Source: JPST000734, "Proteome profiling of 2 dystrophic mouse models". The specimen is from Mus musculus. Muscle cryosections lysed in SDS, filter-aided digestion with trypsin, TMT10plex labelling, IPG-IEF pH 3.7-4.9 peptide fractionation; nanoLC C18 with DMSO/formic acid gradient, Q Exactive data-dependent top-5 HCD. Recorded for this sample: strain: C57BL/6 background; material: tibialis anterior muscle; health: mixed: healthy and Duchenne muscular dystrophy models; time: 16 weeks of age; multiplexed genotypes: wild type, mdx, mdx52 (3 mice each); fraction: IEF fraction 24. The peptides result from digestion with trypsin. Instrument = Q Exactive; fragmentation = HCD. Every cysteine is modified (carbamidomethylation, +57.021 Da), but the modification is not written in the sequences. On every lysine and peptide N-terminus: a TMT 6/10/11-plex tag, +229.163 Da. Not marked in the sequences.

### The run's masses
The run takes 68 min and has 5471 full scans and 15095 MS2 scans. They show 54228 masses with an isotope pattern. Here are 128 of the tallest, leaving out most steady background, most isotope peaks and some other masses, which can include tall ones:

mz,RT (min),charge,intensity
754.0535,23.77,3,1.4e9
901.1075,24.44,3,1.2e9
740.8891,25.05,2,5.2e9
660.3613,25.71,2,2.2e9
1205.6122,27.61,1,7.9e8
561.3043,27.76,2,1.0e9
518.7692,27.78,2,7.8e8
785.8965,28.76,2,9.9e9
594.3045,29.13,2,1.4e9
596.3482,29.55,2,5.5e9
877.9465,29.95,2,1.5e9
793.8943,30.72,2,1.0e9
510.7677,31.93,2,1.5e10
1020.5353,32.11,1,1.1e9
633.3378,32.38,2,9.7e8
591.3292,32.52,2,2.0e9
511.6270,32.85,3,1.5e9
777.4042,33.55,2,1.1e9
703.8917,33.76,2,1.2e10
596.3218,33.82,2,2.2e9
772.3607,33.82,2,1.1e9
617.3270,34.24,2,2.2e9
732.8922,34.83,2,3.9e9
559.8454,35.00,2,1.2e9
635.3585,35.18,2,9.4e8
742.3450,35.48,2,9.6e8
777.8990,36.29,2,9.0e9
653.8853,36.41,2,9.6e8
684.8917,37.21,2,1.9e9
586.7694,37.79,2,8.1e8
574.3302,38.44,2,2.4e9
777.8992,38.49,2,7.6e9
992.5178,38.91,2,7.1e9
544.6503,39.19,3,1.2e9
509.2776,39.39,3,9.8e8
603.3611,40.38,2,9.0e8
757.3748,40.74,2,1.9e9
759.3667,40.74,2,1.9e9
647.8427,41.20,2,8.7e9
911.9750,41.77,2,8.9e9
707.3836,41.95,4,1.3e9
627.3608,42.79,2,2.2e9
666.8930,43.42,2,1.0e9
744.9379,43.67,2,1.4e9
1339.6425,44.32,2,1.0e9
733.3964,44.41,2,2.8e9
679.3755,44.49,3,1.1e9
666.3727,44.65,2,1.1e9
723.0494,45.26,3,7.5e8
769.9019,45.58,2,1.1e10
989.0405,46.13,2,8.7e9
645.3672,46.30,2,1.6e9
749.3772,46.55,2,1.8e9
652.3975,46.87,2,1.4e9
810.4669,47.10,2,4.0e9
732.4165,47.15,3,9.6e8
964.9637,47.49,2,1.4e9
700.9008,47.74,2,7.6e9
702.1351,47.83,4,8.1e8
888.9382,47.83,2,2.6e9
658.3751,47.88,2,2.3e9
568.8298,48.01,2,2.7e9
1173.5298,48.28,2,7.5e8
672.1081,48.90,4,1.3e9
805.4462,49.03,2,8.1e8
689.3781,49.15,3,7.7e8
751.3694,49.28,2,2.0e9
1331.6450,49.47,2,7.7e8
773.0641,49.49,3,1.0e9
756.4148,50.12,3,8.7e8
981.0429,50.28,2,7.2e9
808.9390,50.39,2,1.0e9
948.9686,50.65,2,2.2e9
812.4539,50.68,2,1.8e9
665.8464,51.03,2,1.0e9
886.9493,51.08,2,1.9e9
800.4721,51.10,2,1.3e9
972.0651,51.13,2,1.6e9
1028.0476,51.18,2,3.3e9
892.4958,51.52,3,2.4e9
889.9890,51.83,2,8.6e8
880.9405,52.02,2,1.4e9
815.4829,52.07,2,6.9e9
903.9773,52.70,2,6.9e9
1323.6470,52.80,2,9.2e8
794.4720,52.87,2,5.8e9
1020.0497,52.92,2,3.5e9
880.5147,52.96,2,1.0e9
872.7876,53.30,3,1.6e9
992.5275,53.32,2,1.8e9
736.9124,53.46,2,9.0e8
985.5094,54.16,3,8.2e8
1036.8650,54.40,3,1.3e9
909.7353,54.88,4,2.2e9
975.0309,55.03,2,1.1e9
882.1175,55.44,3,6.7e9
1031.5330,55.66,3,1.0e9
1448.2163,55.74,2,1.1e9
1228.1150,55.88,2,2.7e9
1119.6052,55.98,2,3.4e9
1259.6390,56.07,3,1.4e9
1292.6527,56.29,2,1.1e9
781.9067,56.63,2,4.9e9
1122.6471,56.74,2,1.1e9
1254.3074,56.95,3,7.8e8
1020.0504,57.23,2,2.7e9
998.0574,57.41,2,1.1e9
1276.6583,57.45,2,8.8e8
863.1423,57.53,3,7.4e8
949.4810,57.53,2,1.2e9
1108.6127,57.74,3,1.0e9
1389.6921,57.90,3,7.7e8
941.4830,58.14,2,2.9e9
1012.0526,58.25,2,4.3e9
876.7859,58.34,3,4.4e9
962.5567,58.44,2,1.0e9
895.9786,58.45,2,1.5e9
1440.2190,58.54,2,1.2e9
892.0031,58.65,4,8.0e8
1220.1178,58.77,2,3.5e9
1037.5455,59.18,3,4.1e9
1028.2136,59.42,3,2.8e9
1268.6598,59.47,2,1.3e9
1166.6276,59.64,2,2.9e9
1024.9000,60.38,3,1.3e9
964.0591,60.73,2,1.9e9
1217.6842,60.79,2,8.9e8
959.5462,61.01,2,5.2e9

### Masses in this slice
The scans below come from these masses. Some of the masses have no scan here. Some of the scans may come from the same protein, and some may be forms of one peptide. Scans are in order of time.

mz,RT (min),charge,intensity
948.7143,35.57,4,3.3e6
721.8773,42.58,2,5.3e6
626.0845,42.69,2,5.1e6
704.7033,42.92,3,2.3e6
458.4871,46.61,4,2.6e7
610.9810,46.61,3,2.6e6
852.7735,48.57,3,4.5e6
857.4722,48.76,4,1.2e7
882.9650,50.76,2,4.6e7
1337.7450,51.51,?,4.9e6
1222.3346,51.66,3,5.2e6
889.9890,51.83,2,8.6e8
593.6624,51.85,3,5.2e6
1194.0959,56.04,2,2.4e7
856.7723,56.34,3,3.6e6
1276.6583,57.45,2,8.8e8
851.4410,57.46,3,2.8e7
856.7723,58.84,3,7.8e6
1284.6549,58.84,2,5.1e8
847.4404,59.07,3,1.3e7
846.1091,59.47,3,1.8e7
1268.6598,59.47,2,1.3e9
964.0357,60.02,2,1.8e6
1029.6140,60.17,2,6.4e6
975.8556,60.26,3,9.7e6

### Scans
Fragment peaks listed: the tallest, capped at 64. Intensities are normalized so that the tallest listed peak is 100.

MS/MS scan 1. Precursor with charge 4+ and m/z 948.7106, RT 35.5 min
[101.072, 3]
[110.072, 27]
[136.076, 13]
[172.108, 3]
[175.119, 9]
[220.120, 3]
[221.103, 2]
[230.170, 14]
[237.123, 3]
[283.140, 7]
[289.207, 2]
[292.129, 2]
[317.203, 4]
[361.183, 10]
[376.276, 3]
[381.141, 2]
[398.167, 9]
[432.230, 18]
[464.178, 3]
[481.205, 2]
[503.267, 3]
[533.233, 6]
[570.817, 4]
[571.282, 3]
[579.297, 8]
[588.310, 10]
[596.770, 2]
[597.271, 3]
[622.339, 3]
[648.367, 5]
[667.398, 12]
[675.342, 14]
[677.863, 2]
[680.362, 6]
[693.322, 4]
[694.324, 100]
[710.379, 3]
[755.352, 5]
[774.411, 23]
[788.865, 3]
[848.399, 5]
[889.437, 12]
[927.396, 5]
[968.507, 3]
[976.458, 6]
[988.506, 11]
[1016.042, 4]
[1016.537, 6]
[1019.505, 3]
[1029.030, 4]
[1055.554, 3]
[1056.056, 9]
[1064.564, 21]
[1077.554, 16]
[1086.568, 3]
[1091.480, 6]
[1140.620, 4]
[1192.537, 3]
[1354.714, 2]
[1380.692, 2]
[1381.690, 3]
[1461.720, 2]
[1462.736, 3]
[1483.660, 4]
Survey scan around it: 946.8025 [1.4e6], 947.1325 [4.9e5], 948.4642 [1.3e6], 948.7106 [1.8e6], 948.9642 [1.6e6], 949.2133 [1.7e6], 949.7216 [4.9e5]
Best candidate: SDFDPGQDTYQHPPKDSSGQ(+0.98)RVDVSPTSQR at M+1
Match confidence: 45%
Close rivals: SDFDPGQDTYQHPPKDSSGQRVDVSPTSQR at M+2 (confidence 35%); SDFDPGQDTYQ(+0.98)HPPKDSSGQRVDVSPTSQR at M+1 (confidence 10%)
The 1 Da shift has two readings: isotope or deamidation.
Annotated peaks for the first candidate:
101.072,Imm-Q
110.072,Imm-H
136.076,Imm-Y
175.119,y1
230.170,cleaved tag
283.140,PGQ internal
289.207,a1
292.129,YQ internal
317.203,b1
398.167,DPGQ internal
432.230,b2
571.282,y5-NH3
579.297,b3
588.310,y5
667.398,PPKD internal
675.342,y6
694.324,b4
774.411,y7
848.399,b6
889.437,y8
976.458,b7
988.506,y9
1029.030,y17-NH3++
1091.480,b8
1192.537,b9
1483.660,b11

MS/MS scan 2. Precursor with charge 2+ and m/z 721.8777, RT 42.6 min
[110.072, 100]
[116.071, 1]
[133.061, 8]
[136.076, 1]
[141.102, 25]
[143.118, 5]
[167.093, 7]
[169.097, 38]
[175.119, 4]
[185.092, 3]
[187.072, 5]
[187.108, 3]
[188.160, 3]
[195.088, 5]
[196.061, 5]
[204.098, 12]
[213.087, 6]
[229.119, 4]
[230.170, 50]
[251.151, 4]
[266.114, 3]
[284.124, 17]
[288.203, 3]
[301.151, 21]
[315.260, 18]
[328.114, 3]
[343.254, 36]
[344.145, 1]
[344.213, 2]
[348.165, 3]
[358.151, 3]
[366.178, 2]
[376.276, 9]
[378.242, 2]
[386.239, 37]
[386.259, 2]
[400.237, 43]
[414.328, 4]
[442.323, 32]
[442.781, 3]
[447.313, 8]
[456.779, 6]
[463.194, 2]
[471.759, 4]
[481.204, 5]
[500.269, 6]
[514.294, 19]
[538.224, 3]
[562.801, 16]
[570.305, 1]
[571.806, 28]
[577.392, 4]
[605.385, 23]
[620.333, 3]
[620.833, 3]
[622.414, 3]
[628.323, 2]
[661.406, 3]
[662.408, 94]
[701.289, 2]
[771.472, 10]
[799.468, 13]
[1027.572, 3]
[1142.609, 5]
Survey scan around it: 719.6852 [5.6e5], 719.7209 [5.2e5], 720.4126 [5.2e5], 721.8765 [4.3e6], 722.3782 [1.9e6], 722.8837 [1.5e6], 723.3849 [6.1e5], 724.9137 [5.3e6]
Best candidate: IVYGHLDDPAN
Match confidence: 99%
Annotated peaks:
110.072,Imm-H
133.061,y1
136.076,Imm-Y
141.102,PA-CO internal
167.093,GH-CO internal
169.097,PA internal
185.092,DP-CO internal
187.072,y2-NH3
195.088,GH internal
204.098,y2
213.087,DP internal
229.119,LD internal
230.170,cleaved tag
251.151,HL internal
284.124,y3-NH3
301.151,y3
315.260,a1
328.114,DDP internal
343.254,b1
344.145,LDD internal
358.151,YGH internal
366.178,HLD internal
400.237,b5++
414.328,a2
442.323,b2
456.779,b6++
481.204,HLDD internal
514.294,b7++
562.801,b8-H2O++
571.806,b8++
577.392,a3
605.385,b3
620.333,b9++
620.833,b9++ isotope
662.408,b4
771.472,a5
799.468,b5
1027.572,b7
1142.609,b8

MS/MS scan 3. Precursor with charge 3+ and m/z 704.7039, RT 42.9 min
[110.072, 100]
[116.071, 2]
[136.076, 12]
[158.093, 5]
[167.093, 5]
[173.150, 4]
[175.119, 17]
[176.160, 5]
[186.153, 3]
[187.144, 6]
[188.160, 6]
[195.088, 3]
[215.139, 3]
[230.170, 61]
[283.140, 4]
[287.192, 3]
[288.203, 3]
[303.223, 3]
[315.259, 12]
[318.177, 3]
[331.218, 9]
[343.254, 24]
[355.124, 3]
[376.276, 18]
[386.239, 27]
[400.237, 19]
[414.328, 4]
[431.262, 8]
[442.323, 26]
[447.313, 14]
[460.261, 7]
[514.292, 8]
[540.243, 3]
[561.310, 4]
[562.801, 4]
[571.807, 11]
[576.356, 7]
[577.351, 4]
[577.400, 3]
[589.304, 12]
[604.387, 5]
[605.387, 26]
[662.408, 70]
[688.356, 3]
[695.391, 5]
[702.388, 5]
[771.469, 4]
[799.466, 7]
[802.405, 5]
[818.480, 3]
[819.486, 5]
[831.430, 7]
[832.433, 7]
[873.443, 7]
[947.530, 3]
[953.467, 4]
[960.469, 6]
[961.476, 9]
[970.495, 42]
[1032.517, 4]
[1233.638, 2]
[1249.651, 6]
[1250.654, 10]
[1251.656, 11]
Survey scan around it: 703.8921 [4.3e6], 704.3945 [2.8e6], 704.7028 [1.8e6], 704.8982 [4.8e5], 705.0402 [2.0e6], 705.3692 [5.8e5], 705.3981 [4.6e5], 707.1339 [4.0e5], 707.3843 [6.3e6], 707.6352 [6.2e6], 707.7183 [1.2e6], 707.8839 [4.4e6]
Against scan 2, this peptide measures about 669.35 Da heavier. The peaks in common include scan 2's b1, b2, b3, b4, b5, b5++, b7++ and b8++. Shifted by that mass: that scan's y1 to 802.405 (y6 here), y2 to 873.443 (y7 here), y3 to 970.495 (y8 here).
Best candidate: IVYGHLDDPANQEIE(+14.02)R
Match confidence: 90%
Annotated peaks:
110.072,Imm-H
136.076,Imm-Y
158.093,y1-NH3
167.093,GH-CO internal
175.119,y1
195.088,GH internal
230.170,cleaved tag
283.140,PAN internal
315.259,a1
318.177,y2
343.254,b1
400.237,b5++
414.328,a2
431.262,y3
442.323,b2
514.292,b7++
540.243,PANQE internal
562.801,b8-H2O++
571.807,b8++
605.387,b3
662.408,b4
688.356,y5
771.469,a5
799.466,b5
802.405,y6
873.443,y7
953.467,y8-NH3
970.495,y8

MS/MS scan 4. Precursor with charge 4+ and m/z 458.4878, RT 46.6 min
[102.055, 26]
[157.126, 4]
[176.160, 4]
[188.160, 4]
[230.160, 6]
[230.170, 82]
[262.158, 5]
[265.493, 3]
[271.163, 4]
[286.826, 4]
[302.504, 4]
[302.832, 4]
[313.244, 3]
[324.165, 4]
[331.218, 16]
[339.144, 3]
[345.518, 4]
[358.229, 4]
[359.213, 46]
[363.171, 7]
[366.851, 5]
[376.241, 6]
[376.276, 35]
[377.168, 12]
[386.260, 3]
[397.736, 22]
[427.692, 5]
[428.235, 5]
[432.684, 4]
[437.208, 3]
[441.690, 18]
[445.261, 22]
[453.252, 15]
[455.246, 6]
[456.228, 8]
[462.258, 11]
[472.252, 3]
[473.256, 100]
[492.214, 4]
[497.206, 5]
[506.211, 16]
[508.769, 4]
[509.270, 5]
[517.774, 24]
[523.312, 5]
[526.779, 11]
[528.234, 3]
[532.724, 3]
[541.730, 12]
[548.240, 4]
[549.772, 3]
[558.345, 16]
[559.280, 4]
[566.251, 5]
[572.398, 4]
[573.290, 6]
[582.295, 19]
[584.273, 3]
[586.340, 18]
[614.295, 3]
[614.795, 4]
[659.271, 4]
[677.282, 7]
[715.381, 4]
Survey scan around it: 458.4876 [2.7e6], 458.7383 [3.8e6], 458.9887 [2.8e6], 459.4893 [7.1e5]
Best candidate: ENLEEEAIIM(+15.99)K plus a calcium ion in place of two protons (+37.947 Da), site not determined
Match confidence: 90%
Annotated peaks:
102.055,Imm-E
230.160,y2-CH4SO++
230.170,cleaved tag
262.158,y2++
331.218,a1
359.213,b1
376.276,y1
445.261,a2
455.246,b2-H2O
456.228,b2-NH3
473.256,b2
523.312,y2
558.345,a3
572.398,y3-CH4SO
586.340,b3
614.295,y8-H2O++
614.795,y8-H2O++ isotope

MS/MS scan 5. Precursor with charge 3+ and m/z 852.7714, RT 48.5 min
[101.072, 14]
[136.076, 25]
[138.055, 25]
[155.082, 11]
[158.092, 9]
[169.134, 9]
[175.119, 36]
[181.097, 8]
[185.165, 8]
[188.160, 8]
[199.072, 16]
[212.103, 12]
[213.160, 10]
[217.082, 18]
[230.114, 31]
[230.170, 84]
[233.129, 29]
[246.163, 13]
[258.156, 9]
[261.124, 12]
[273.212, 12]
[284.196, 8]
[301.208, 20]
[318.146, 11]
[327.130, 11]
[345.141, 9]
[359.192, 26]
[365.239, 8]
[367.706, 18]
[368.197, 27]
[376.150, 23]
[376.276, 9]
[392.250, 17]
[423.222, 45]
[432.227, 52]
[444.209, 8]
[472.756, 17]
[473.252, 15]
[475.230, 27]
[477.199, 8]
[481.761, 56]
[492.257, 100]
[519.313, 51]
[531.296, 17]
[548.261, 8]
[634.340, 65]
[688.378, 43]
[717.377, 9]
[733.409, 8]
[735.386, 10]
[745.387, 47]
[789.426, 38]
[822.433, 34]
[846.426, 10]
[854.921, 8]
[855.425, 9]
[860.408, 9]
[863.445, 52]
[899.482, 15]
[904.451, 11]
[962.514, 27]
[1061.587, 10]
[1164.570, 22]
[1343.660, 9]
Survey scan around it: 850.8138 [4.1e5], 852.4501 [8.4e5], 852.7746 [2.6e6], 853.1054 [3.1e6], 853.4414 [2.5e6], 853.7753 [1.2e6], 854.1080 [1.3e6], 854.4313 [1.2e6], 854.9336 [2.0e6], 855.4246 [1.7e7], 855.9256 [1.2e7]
Best candidate: W(+3.99)VDTQVVLAM(+15.99)PYDTPVPGYR
Match confidence: 90%
Annotated peaks:
101.072,Imm-Q
136.076,Imm-Y
158.092,y1-NH3
175.119,y1
230.170,cleaved tag
284.196,VLA internal
318.146,PGY internal
327.130,DTQ-H2O internal
345.141,DTQ internal
376.150,PYD internal
392.250,a1
444.209,VDTQ internal
475.230,y4-NH3
477.199,PYDT internal
492.257,y4
519.313,b2
634.340,b3
688.378,y6
717.377,b4-H2O
735.386,b4
789.426,y7
846.426,b5-NH3
863.445,b5
904.451,y8
962.514,b6
1061.587,b7
1164.570,y10

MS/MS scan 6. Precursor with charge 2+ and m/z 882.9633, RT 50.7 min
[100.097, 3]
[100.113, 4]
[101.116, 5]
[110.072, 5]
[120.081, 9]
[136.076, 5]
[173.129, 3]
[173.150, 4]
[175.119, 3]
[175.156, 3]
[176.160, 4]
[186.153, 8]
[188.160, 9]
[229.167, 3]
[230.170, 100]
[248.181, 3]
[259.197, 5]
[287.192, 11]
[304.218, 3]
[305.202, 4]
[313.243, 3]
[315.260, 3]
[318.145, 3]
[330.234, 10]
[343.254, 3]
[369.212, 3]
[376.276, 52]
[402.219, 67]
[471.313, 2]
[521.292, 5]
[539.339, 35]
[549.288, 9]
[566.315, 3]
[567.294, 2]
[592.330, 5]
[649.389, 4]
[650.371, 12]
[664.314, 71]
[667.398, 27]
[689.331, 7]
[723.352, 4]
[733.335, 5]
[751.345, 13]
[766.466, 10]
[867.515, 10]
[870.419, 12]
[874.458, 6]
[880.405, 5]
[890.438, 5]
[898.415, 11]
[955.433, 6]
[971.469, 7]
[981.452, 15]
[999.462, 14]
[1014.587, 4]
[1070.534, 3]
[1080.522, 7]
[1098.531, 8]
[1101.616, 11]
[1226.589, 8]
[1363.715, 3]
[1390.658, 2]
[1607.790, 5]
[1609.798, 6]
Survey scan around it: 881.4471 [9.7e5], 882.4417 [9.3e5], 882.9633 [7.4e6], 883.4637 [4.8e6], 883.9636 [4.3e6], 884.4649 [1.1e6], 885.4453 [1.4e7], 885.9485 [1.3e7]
Best candidate: GDFDSFTVQYK
Match confidence: 99%
Annotated peaks:
120.081,Imm-F
136.076,Imm-Y
230.170,cleaved tag
259.197,a1
287.192,b1
376.276,y1
402.219,b2
521.292,a3
539.339,y2
549.288,b3
649.389,y3-H2O
650.371,y3-NH3
664.314,b4
667.398,y3
723.352,a5
733.335,b5-H2O
751.345,b5
766.466,y4
867.515,y5
870.419,a6
874.458,precursor-NH3++
880.405,b6-H2O
898.415,b6
971.469,a7
981.452,b7-H2O
999.462,b7
1014.587,y6
1070.534,a8
1080.522,b8-H2O
1098.531,b8
1101.616,y7
1226.589,b9
1363.715,y9

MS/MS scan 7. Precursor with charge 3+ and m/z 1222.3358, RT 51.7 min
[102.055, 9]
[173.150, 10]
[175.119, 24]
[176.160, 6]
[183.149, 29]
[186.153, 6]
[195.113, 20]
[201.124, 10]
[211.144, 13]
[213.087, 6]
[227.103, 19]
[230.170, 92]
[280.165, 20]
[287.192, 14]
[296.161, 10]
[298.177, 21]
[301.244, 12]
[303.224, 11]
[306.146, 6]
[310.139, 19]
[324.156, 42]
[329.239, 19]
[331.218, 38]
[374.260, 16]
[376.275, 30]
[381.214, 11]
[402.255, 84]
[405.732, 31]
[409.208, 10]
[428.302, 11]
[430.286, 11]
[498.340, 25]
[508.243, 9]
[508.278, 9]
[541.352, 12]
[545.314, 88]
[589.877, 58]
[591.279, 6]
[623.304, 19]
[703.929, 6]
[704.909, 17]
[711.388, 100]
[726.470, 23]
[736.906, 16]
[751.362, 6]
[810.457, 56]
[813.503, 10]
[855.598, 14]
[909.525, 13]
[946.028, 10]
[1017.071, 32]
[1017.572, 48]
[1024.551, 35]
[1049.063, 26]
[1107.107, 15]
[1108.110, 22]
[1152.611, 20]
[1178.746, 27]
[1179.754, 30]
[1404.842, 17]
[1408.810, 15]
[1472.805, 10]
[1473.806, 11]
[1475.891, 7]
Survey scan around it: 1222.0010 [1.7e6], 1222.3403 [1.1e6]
Best candidate: TAPPDVVDQPLSPPEPSTEAPEPPEKPLLR at M+3
Match confidence: 99%
Annotated peaks:
102.055,Imm-E
175.119,y1
230.170,cleaved tag
280.165,PLS-H2O internal
298.177,PLS internal
303.224,a1
306.146,PPE-H2O internal
310.139,PPD internal
324.156,PPE internal
331.218,b1
374.260,a2
402.255,b2
409.208,PPDV internal
428.302,y5++
498.340,y4
508.243,PPEPS internal
508.278,PPDVV internal
541.352,y7++
589.877,y8++
623.304,PPDVVD internal
711.388,b5
810.457,b6
855.598,y5
909.525,b7
1024.551,b8
1107.107,y18++
1152.611,b9
1178.746,y8
1179.754,y8 isotope
1404.842,y10
1475.891,y11

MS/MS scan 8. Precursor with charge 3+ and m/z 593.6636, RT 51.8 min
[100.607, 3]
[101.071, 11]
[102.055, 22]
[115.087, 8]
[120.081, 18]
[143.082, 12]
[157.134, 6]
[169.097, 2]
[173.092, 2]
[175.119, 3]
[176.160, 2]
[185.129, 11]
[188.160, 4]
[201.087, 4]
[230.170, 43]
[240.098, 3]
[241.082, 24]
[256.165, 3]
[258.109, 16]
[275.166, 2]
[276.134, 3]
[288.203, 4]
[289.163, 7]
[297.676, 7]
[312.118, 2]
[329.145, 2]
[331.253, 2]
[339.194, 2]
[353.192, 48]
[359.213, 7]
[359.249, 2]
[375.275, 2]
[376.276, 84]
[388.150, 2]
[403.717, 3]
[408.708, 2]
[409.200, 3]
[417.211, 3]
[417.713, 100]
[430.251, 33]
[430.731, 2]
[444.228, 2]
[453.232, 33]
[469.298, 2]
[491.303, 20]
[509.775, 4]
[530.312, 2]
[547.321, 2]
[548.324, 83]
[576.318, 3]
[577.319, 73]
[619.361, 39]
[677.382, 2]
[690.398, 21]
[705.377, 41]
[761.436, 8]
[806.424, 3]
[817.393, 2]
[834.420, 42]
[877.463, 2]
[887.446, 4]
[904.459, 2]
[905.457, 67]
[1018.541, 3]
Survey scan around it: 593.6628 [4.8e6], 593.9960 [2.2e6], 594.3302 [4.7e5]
Best candidate: EAFQEALAAAGDK
Match confidence: 99%
Annotated peaks:
101.071,Imm-Q
102.055,Imm-E
115.087,AA-CO internal
120.081,Imm-F
143.082,AA internal
157.134,AL-CO internal
173.092,EA-CO internal
185.129,AL internal
201.087,EA internal
230.170,cleaved tag
240.098,QE-H2O internal
256.165,ALA internal
258.109,QE internal
276.134,FQ internal
329.145,QEA internal
359.213,b1
359.249,y1-NH3
376.276,y1
430.251,b2
491.303,y2
530.312,y3-H2O
548.324,y3
577.319,b3
619.361,y4
677.382,a4
690.398,y5
705.377,b4
761.436,y6
806.424,a5
817.393,b5-NH3
834.420,b5
877.463,a6
887.446,b6-H2O
905.457,b6
1018.541,b7

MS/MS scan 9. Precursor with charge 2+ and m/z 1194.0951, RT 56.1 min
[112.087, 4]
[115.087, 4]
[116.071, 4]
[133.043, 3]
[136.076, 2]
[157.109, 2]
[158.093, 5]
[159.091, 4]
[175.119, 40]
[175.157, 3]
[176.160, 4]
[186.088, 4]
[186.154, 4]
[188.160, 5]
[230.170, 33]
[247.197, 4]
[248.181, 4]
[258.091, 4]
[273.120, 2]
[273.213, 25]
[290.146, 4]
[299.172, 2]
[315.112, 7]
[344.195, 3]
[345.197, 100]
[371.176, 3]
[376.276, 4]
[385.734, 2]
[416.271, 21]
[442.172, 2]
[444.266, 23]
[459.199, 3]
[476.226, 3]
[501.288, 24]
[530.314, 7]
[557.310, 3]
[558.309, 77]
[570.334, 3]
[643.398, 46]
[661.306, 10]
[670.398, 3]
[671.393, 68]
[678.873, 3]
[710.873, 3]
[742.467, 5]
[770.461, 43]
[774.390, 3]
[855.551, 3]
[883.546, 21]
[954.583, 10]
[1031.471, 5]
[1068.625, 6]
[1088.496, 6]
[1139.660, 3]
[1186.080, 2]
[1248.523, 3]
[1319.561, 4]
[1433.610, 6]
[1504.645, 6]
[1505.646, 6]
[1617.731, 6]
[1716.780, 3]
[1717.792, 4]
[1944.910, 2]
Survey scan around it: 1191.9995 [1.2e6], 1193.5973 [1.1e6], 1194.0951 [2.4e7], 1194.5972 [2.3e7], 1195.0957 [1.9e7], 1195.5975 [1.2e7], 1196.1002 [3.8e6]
Best candidate: DVGGIVLANACGPCIGQWDR
Match confidence: 99%
Annotated peaks:
112.087,Imm-R-NH3
133.043,Imm-C(cam)
157.109,y1-H2O
158.093,y1-NH3
159.091,Imm-W
175.119,y1
186.088,AN internal
230.170,cleaved tag
258.091,PC internal
273.120,y2-NH3
290.146,y2
299.172,LAN internal
315.112,CGP internal
345.197,b1
371.176,PCI internal
416.271,a2
444.266,b2
459.199,y3-NH3
476.226,y3
501.288,b3
530.314,a4
558.309,b4
643.398,a5
661.306,y5
671.393,b5
742.467,a6
770.461,b6
774.390,y6
855.551,a7
883.546,b7
954.583,b8
1031.471,y8
1068.625,b9
1088.496,y9
1139.660,b10
1248.523,y10
1319.561,y11
1433.610,y12
1504.645,y13
1505.646,y13 isotope
1617.731,y14

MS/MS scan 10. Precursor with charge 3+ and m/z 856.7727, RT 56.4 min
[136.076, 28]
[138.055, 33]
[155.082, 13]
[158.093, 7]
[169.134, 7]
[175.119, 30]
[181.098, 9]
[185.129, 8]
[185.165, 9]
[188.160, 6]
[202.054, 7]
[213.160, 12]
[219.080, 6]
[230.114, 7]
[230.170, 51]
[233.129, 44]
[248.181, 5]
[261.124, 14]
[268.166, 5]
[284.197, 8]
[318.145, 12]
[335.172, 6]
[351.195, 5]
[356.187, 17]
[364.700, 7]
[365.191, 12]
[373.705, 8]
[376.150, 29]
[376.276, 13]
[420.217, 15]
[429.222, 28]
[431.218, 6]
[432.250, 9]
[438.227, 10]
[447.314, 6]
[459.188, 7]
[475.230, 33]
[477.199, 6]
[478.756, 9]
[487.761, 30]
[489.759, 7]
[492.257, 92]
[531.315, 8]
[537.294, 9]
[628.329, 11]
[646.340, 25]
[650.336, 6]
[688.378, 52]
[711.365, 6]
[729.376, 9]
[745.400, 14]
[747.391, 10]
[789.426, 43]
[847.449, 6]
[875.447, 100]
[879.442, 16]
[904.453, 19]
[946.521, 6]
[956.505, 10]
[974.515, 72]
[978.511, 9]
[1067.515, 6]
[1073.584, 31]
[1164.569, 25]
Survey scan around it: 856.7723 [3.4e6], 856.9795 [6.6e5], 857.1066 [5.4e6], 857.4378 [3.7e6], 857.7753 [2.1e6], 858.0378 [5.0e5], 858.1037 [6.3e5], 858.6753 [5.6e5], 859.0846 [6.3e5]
Against scan 5, this peptide measures about 12.00 Da heavier. The peaks in common include scan 5's y1, y4, y6, y7, y8 and y10. Shifted by that mass: that scan's b2 to 531.315, b3 to 646.340, b4 to 747.391, b5 to 875.447, b6 to 974.515.
Best candidate: W(+15.99)VDTQVVLAM(+15.99)PYDTPVPGYR
Match confidence: 75%
Annotated peaks:
136.076,Imm-Y
155.082,PG internal
158.093,y1-NH3
175.119,y1
185.129,LA internal
185.165,VL-CO internal
213.160,VL internal
219.080,AM(+15.99) internal
230.114,TQ internal
230.170,cleaved tag
233.129,PY-CO internal
261.124,PY internal
284.197,VLA internal
318.145,PGY internal
376.150,PYD internal
475.230,y4-NH3
477.199,PYDT internal
492.257,y4
531.315,b2
628.329,b3-H2O
646.340,b3
688.378,y6
729.376,b4-H2O
747.391,b4
789.426,y7
847.449,a5
875.447,b5
904.453,y8
946.521,a6
956.505,b6-H2O
974.515,b6
1067.515,y9
1073.584,b7
1164.569,y10

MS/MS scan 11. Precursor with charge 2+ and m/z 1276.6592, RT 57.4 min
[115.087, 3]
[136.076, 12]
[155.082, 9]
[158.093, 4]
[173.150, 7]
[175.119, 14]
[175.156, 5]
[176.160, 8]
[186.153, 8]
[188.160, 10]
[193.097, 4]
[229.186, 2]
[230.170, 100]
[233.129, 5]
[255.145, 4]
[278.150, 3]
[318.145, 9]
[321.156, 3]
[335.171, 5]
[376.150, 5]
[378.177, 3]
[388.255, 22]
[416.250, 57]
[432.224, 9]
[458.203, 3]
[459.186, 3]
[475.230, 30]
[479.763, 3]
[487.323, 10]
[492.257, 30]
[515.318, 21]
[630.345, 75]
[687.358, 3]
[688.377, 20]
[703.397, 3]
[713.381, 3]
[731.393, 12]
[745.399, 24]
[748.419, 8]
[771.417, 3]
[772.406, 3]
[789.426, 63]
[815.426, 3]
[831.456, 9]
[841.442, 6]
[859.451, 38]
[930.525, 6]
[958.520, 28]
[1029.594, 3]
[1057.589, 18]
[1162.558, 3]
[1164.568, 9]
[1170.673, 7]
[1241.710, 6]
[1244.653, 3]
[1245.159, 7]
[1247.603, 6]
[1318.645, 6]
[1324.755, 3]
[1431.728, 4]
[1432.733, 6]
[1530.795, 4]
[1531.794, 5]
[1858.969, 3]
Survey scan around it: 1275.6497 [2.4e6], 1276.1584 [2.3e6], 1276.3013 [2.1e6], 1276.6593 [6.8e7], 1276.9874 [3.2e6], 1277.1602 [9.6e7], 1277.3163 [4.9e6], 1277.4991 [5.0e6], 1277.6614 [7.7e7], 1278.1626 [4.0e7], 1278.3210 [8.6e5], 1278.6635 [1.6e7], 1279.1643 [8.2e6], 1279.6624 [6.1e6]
Against scan 5, this peptide measures about 3.99 Da lighter. The peaks in common include that scan's y1, y4, y6, y7 and y10. Moved by the same mass: scan 5's b2 to 515.318, b3 to 630.345, b4 to 731.393, b5 to 859.451, b6 to 958.520.
Best candidate: WVDTQVVLAM(+15.99)PYDTPVPGYR
Match confidence: 99%
Annotated peaks:
136.076,Imm-Y
155.082,PG internal
158.093,y1-NH3
175.119,y1
230.170,cleaved tag
318.145,PGY internal
321.156,y2-NH3
376.150,PYD internal
378.177,y3-NH3
388.255,a1
416.250,b1
475.230,y4-NH3
487.323,a2
492.257,y4
515.318,b2
630.345,b3
688.377,y6
703.397,a4
713.381,b4-H2O
731.393,b4
771.417,y7-H2O
772.406,y7-NH3
789.426,y7
831.456,a5
841.442,b5-H2O
859.451,b5
930.525,a6
958.520,b6
1029.594,a7
1057.589,b7
1164.568,y10
1170.673,b8
1241.710,b9
1244.653,precursor-CH4SO++
1245.159,precursor-CH4SO++ isotope
1247.603,y11-CH4SO
1318.645,y12-CH4SO
1324.755,b10-CH4SO
1431.728,y13-CH4SO
1432.733,y13-CH4SO isotope
1530.795,y14-CH4SO
1531.794,y14-CH4SO isotope
1858.969,y17-CH4SO

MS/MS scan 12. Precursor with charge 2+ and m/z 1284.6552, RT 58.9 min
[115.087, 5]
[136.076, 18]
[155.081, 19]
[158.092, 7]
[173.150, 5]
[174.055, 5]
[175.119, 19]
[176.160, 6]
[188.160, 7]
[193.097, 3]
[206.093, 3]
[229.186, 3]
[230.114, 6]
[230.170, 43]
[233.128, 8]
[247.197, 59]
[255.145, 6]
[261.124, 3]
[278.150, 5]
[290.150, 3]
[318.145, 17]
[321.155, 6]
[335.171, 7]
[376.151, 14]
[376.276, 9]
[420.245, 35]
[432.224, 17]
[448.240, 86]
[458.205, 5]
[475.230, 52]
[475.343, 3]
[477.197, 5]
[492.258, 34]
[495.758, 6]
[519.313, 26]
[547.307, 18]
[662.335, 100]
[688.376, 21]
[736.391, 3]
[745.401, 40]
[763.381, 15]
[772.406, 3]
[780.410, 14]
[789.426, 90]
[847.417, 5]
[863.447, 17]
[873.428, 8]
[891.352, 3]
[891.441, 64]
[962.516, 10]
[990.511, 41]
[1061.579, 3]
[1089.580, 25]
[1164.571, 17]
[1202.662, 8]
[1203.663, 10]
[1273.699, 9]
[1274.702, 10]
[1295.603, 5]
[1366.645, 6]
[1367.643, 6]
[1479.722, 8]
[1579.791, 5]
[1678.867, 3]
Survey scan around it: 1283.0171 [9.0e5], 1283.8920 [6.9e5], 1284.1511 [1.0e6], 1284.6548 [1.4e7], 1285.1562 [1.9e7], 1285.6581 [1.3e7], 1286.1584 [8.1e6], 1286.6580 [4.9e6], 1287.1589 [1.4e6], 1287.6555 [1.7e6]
Relative to scan 11, this peptide measures about 15.99 Da heavier. The peaks in common include scan 11's y1, y4, y6, y7 and y10.
Best candidate: W(+31.99)VDTQVVLAMPYDTPVPGYR
Match confidence: 90%
Annotated peaks:
136.076,Imm-Y
155.081,PG internal
158.092,y1-NH3
175.119,y1
230.114,TQ internal
230.170,cleaved tag
233.128,PY-CO internal
261.124,PY internal
318.145,PGY internal
321.155,y2-NH3
376.151,PYD internal
420.245,a1
448.240,b1
475.230,y4-NH3
477.197,PYDT internal
492.258,y4
519.313,a2
547.307,b2
662.335,b3
688.376,y6
763.381,b4
772.406,y7-NH3
789.426,y7
863.447,a5
873.428,b5-H2O
891.441,b5
962.516,a6
990.511,b6
1061.579,a7
1089.580,b7
1164.571,y10
1202.662,b8
1203.663,b8 isotope
1273.699,b9
1274.702,b9 isotope
1295.603,y11
1366.645,y12
1367.643,y12 isotope
1479.722,y13

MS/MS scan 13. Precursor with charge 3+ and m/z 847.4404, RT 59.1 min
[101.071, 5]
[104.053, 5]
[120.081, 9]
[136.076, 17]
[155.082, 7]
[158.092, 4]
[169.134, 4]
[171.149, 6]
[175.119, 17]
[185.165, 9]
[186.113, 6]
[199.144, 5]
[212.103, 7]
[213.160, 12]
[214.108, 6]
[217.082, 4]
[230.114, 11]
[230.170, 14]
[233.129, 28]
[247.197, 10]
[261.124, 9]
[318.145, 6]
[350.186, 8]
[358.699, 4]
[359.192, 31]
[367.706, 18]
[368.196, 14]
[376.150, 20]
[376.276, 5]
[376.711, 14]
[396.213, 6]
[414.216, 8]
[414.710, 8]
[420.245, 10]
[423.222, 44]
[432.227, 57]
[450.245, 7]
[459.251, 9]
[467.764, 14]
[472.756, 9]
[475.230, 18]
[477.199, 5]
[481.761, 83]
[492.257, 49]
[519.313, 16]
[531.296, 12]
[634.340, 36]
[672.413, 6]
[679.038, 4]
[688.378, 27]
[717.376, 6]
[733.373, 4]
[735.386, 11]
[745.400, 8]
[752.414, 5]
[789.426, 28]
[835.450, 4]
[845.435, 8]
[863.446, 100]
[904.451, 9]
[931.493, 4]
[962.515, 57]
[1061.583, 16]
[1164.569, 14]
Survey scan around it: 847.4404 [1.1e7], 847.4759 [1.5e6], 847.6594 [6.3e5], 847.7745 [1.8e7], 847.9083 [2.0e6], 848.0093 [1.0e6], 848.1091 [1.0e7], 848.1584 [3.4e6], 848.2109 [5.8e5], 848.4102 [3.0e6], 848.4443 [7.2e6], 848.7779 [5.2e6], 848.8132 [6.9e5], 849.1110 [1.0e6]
Against scan 5, the neutral mass is about 15.99 Da lighter. The peaks in common include that scan's b6, b7, y1, y4, y6, y7, y8 and y10.
Best candidate: W(+3.99)VDTQVVLAMPYDTPVPGYR
Match confidence: 90%
Annotated peaks:
101.071,Imm-Q
104.053,Imm-M
136.076,Imm-Y
155.082,PG internal
158.092,y1-NH3
171.149,VV-CO internal
175.119,y1
185.165,VL-CO internal
199.144,VV internal
212.103,TQ-H2O internal
213.160,VL internal
217.082,DT internal
230.114,TQ internal
230.170,cleaved tag
233.129,PY-CO internal
261.124,PY internal
318.145,PGY internal
376.150,PYD internal
420.245,b1
475.230,y4-NH3
477.199,PYDT internal
492.257,y4
519.313,b2
634.340,b3
688.378,y6
717.376,b4-H2O
735.386,b4
789.426,y7
835.450,a5
845.435,b5-H2O
863.446,b5
904.451,y8
962.515,b6
1061.583,b7
1164.569,y10

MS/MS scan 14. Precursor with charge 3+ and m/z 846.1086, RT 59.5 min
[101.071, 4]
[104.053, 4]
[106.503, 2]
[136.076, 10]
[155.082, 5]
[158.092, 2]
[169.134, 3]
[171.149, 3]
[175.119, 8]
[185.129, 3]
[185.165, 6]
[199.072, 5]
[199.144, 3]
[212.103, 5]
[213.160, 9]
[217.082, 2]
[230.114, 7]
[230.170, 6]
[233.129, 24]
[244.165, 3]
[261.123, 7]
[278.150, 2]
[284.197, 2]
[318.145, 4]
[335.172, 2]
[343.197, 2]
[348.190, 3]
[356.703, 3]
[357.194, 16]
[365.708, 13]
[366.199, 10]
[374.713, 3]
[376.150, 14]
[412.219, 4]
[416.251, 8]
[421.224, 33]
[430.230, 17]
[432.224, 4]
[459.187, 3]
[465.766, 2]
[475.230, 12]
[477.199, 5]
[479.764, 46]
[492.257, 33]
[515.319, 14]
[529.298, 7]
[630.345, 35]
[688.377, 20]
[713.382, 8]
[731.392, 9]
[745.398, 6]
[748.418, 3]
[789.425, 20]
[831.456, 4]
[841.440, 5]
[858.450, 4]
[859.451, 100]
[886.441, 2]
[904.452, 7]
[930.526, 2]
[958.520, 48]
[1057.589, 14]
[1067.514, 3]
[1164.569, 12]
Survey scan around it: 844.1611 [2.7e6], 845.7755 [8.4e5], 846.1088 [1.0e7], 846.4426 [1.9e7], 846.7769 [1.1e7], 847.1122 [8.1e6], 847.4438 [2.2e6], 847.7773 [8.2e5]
Against scan 13, the neutral mass is about 4.00 Da lighter. The peaks in common include that scan's y1, y4, y6, y7, y8 and y10. Shifted by that mass: that scan's b1 to 416.251, b2 to 515.319, b3 to 630.345, b4 to 731.392, b5 to 859.451.
Best candidate: WVDTQVVLAMPYDTPVPGYR
Match confidence: 99%
Annotated peaks:
101.071,Imm-Q
104.053,Imm-M
136.076,Imm-Y
155.082,PG internal
158.092,y1-NH3
171.149,VV-CO internal
175.119,y1
185.129,LA internal
185.165,VL-CO internal
199.072,DT-H2O internal
199.144,VV internal
212.103,TQ-H2O internal
213.160,VL internal
217.082,DT internal
230.114,TQ internal
230.170,cleaved tag
233.129,PY-CO internal
261.123,PY internal
284.197,VLA internal
318.145,PGY internal
376.150,PYD internal
416.251,b1
475.230,y4-NH3
477.199,PYDT internal
492.257,y4
515.319,b2
630.345,b3
688.377,y6
713.382,b4-H2O
731.392,b4
789.425,y7
831.456,a5
841.440,b5-H2O
859.451,b5
886.441,y8-H2O
904.452,y8
930.526,a6
958.520,b6
1057.589,b7
1067.514,y9
1164.569,y10

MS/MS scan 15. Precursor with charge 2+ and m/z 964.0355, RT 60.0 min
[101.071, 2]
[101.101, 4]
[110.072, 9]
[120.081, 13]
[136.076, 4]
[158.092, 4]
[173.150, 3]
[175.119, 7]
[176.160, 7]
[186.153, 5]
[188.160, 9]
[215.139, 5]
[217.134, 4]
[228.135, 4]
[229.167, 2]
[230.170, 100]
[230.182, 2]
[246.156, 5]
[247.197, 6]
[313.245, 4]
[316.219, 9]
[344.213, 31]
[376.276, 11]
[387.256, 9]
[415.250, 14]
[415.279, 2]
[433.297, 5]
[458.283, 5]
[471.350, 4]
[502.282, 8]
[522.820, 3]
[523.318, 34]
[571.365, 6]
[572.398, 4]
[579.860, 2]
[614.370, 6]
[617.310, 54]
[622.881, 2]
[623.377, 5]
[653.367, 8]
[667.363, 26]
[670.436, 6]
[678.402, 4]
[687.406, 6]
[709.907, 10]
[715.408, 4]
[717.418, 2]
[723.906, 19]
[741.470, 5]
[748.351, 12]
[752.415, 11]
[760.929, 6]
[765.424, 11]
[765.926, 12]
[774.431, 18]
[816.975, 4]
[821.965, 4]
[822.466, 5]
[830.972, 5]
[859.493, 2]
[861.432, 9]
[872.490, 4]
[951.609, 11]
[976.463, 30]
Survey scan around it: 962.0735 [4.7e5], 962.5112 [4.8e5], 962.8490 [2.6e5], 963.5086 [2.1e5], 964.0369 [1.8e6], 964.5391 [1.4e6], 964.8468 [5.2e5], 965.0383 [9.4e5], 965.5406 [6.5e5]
Best candidate: NASDMIDKLTLTF
Match confidence: 99%
Annotated peaks:
120.081,Imm-F
215.139,LT internal
230.170,cleaved tag
316.219,a1
344.213,b1
387.256,a2
415.250,b2
471.350,KL internal
502.282,b3
572.398,KLT internal
617.310,b4
667.363,b8++
717.418,MIDK internal
723.906,b9++
748.351,b5
765.424,b10-H2O++
765.926,b10-H2O++ isotope
774.431,b10++
821.965,b11-H2O++
822.466,b11-H2O++ isotope
830.972,b11++
861.432,b6
872.490,b12-H2O++
951.609,y6
976.463,b7

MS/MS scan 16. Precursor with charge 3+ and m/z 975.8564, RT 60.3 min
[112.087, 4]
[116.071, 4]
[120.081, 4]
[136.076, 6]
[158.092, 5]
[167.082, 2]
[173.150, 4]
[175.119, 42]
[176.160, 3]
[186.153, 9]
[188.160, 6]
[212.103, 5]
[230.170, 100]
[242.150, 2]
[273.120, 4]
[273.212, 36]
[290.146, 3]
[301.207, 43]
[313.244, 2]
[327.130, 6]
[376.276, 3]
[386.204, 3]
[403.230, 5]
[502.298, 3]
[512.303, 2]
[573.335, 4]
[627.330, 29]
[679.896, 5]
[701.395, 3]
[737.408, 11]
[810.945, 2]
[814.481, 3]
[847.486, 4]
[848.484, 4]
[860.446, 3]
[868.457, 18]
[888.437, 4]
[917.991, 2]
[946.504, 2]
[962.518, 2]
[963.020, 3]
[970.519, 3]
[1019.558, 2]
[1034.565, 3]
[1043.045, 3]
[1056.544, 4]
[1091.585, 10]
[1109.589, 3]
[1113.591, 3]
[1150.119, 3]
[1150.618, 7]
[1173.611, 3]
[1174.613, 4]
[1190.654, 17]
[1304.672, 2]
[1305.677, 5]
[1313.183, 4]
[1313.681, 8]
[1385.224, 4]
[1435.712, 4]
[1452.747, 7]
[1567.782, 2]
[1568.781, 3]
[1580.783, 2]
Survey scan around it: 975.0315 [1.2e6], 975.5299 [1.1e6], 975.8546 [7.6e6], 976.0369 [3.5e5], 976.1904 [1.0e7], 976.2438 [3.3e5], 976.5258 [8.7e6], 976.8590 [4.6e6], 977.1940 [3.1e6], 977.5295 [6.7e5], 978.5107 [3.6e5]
Best candidate: APNDFNLKDFN(+0.98)VGGYIQAVLDR
Match confidence: 99%
Annotated peaks:
112.087,Imm-R-NH3
120.081,Imm-F
136.076,Imm-Y
158.092,y1-NH3
175.119,y1
212.103,PN internal
230.170,cleaved tag
242.150,IQ internal
273.120,y2-NH3
273.212,a1
290.146,y2
301.207,b1
327.130,PND internal
386.204,y3-NH3
403.230,y3
502.298,y4
512.303,b3
573.335,y5
627.330,b4
679.896,b8++
701.395,y6
737.408,b9++
810.945,b10++
814.481,y7
860.446,a6
868.457,b11++
888.437,b6
917.991,b12++
946.504,b13++
963.020,y15++
1019.558,y16++
1034.565,y9
1056.544,b15++
1091.585,y10
1150.119,y18++
1150.618,y18++ isotope
1190.654,y11
1304.672,y21-NH3++
1305.677,y12
1313.183,y21++
1313.681,y21++ isotope
1435.712,y13-NH3
1452.747,y13
1567.782,y14
1568.781,y14 isotope

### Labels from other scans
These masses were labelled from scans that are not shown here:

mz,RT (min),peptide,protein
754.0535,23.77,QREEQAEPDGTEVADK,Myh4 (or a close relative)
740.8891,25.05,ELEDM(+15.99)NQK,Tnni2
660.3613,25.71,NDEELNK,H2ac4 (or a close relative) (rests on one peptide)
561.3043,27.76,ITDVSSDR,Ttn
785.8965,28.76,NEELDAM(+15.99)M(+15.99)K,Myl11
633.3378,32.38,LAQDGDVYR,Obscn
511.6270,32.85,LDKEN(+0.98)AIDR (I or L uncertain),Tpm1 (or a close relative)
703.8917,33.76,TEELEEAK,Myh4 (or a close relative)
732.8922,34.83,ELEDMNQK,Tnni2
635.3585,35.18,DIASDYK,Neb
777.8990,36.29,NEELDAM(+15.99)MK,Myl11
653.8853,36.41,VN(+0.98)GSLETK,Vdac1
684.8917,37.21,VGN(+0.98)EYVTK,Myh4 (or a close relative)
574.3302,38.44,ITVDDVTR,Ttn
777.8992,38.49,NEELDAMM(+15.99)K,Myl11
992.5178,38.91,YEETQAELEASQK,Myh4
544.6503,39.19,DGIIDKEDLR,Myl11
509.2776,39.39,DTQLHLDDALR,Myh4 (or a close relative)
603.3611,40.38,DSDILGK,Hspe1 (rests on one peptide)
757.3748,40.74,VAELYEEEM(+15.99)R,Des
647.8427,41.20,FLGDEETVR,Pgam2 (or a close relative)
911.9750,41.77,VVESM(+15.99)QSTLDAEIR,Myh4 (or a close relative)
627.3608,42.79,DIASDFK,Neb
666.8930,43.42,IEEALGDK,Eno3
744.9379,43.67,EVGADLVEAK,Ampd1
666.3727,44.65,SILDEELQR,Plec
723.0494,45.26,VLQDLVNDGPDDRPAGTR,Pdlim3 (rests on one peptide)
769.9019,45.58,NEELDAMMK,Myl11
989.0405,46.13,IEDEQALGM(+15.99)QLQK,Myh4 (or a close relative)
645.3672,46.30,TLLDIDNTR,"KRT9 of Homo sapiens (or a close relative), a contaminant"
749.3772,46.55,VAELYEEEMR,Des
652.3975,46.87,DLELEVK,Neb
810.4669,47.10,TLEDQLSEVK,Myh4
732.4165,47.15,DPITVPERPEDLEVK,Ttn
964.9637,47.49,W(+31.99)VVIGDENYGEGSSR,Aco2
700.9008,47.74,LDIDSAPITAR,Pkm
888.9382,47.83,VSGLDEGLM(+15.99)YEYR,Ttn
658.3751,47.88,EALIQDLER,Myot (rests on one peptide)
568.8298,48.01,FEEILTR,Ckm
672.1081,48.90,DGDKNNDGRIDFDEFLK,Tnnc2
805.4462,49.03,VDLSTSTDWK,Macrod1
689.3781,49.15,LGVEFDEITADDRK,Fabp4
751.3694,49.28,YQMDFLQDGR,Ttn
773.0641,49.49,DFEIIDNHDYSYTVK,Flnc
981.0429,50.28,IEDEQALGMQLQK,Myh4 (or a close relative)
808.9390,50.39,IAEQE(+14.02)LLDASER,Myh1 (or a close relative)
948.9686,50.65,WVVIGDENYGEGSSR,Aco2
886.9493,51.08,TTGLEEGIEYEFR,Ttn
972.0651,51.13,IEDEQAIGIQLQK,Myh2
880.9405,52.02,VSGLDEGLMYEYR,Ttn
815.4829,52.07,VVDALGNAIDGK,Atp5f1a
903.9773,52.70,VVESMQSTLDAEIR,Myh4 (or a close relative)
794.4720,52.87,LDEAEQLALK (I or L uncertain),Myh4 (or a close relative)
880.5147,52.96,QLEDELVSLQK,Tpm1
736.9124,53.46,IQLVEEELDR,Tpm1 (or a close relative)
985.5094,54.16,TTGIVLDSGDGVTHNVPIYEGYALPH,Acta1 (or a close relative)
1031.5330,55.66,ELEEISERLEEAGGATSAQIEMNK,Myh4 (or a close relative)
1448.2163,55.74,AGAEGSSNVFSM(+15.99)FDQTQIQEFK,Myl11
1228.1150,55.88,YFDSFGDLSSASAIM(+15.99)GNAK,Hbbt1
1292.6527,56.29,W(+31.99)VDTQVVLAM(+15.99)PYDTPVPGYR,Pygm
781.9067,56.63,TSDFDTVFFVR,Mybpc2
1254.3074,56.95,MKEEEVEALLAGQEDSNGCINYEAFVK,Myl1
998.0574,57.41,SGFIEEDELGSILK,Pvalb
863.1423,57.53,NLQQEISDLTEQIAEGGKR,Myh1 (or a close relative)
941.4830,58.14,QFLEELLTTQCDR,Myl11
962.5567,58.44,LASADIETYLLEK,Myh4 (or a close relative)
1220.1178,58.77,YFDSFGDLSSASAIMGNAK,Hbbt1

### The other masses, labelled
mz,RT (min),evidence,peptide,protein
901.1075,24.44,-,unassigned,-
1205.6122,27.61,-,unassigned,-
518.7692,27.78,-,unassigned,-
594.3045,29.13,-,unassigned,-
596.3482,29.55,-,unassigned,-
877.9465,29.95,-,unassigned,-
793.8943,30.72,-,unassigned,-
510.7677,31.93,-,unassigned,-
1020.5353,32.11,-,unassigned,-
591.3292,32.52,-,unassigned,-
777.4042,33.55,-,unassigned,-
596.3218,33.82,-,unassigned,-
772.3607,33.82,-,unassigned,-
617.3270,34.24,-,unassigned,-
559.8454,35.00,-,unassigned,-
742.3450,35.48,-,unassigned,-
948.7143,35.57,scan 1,SDFDPGQDTYQHPPKDSSGQ(+0.98)RVDVSPTSQR at M+1 (uncertain),Aco2
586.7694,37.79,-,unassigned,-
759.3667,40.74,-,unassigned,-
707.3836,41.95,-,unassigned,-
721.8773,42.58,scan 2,IVYGHLDDPAN,Aco2
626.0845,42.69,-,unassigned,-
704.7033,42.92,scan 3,IVYGHLDDPANQEIE(+14.02)R,Aco2
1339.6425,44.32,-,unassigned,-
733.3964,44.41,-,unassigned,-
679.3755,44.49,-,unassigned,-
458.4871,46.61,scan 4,"ENLEEEAIIM(+15.99)K, carrying a calcium ion in place of two protons (+37.947 Da) at an undetermined site",Ndufa13
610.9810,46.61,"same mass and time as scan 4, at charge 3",ENLEEEAIIM(+15.99)K + a calcium ion in place of two protons (+37.947 Da) (site open),Ndufa13
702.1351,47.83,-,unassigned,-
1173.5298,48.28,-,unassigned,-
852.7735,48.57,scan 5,W(+3.99)VDTQVVLAM(+15.99)PYDTPVPGYR,Pygm
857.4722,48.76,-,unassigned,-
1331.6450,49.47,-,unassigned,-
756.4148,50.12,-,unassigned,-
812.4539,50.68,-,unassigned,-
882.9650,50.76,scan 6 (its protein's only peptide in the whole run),GDFDSFTVQYK,Tnxb (rests on one peptide)
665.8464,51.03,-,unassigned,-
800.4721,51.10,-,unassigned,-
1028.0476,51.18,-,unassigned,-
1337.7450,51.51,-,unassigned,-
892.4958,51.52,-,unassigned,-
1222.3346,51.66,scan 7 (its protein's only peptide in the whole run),TAPPDVVDQPLSPPEPSTEAPEPPEKPLLR at M+3,Tnxb (rests on one peptide)
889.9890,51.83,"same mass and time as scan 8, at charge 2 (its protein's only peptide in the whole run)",EAFQEALAAAGDK,Txn (rests on one peptide)
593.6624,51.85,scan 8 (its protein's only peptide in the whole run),EAFQEALAAAGDK,Txn (rests on one peptide)
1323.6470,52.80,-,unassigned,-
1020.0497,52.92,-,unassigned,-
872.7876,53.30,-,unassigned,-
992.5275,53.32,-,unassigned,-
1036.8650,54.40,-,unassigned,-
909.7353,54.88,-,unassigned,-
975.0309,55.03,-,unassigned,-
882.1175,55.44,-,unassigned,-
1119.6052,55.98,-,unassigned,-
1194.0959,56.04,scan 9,DVGGIVLANACGPCIGQWDR,Aco2
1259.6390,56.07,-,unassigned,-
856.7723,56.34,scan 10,W(+15.99)VDTQVVLAM(+15.99)PYDTPVPGYR (uncertain),"Pygm, if the peptide is right"
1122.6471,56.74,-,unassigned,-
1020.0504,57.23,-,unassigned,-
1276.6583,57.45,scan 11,WVDTQVVLAM(+15.99)PYDTPVPGYR,Pygm
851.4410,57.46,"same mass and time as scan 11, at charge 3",WVDTQVVLAM(+15.99)PYDTPVPGYR,Pygm
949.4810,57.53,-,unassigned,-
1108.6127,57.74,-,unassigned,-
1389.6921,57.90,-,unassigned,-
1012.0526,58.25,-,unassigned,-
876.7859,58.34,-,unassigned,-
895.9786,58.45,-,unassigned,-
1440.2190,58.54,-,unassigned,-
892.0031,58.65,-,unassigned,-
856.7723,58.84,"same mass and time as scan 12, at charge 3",W(+31.99)VDTQVVLAMPYDTPVPGYR,Pygm
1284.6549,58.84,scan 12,W(+31.99)VDTQVVLAMPYDTPVPGYR,Pygm
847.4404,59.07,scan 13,W(+3.99)VDTQVVLAMPYDTPVPGYR,Pygm
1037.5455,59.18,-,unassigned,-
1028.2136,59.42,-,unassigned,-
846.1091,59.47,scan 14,WVDTQVVLAMPYDTPVPGYR,Pygm
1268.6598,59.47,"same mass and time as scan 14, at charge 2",WVDTQVVLAMPYDTPVPGYR,Pygm
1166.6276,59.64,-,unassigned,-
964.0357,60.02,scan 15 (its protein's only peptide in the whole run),NASDMIDKLTLTF,Atp5f1c (rests on one peptide)
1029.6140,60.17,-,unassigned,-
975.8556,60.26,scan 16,APNDFNLKDFN(+0.98)VGGYIQAVLDR,Pygm
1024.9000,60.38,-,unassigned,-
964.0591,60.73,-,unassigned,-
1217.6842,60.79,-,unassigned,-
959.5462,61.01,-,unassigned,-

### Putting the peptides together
- Scans 1, 2, 3 and 9: 4 peptides of Aconitate hydratase, mitochondrial (Aco2, Q99KI0). These scans cover residues 69-84, 438-457 and 535-564 of its 780 residues.
- Scans 5, 11, 12, 13, 14 and 16: 2 peptides of Glycogen phosphorylase, muscle form (Pygm, Q9WUB3). These scans cover residues 216-235 and 249-270 of its 842 residues. Scan 10 may belong here too.
- Scans 6 and 7: 2 peptides of Tenascin XB (Tnxb, A0A5F8MPH8). These scans cover residues 1570-1599 and 1728-1738 of its 4356 residues.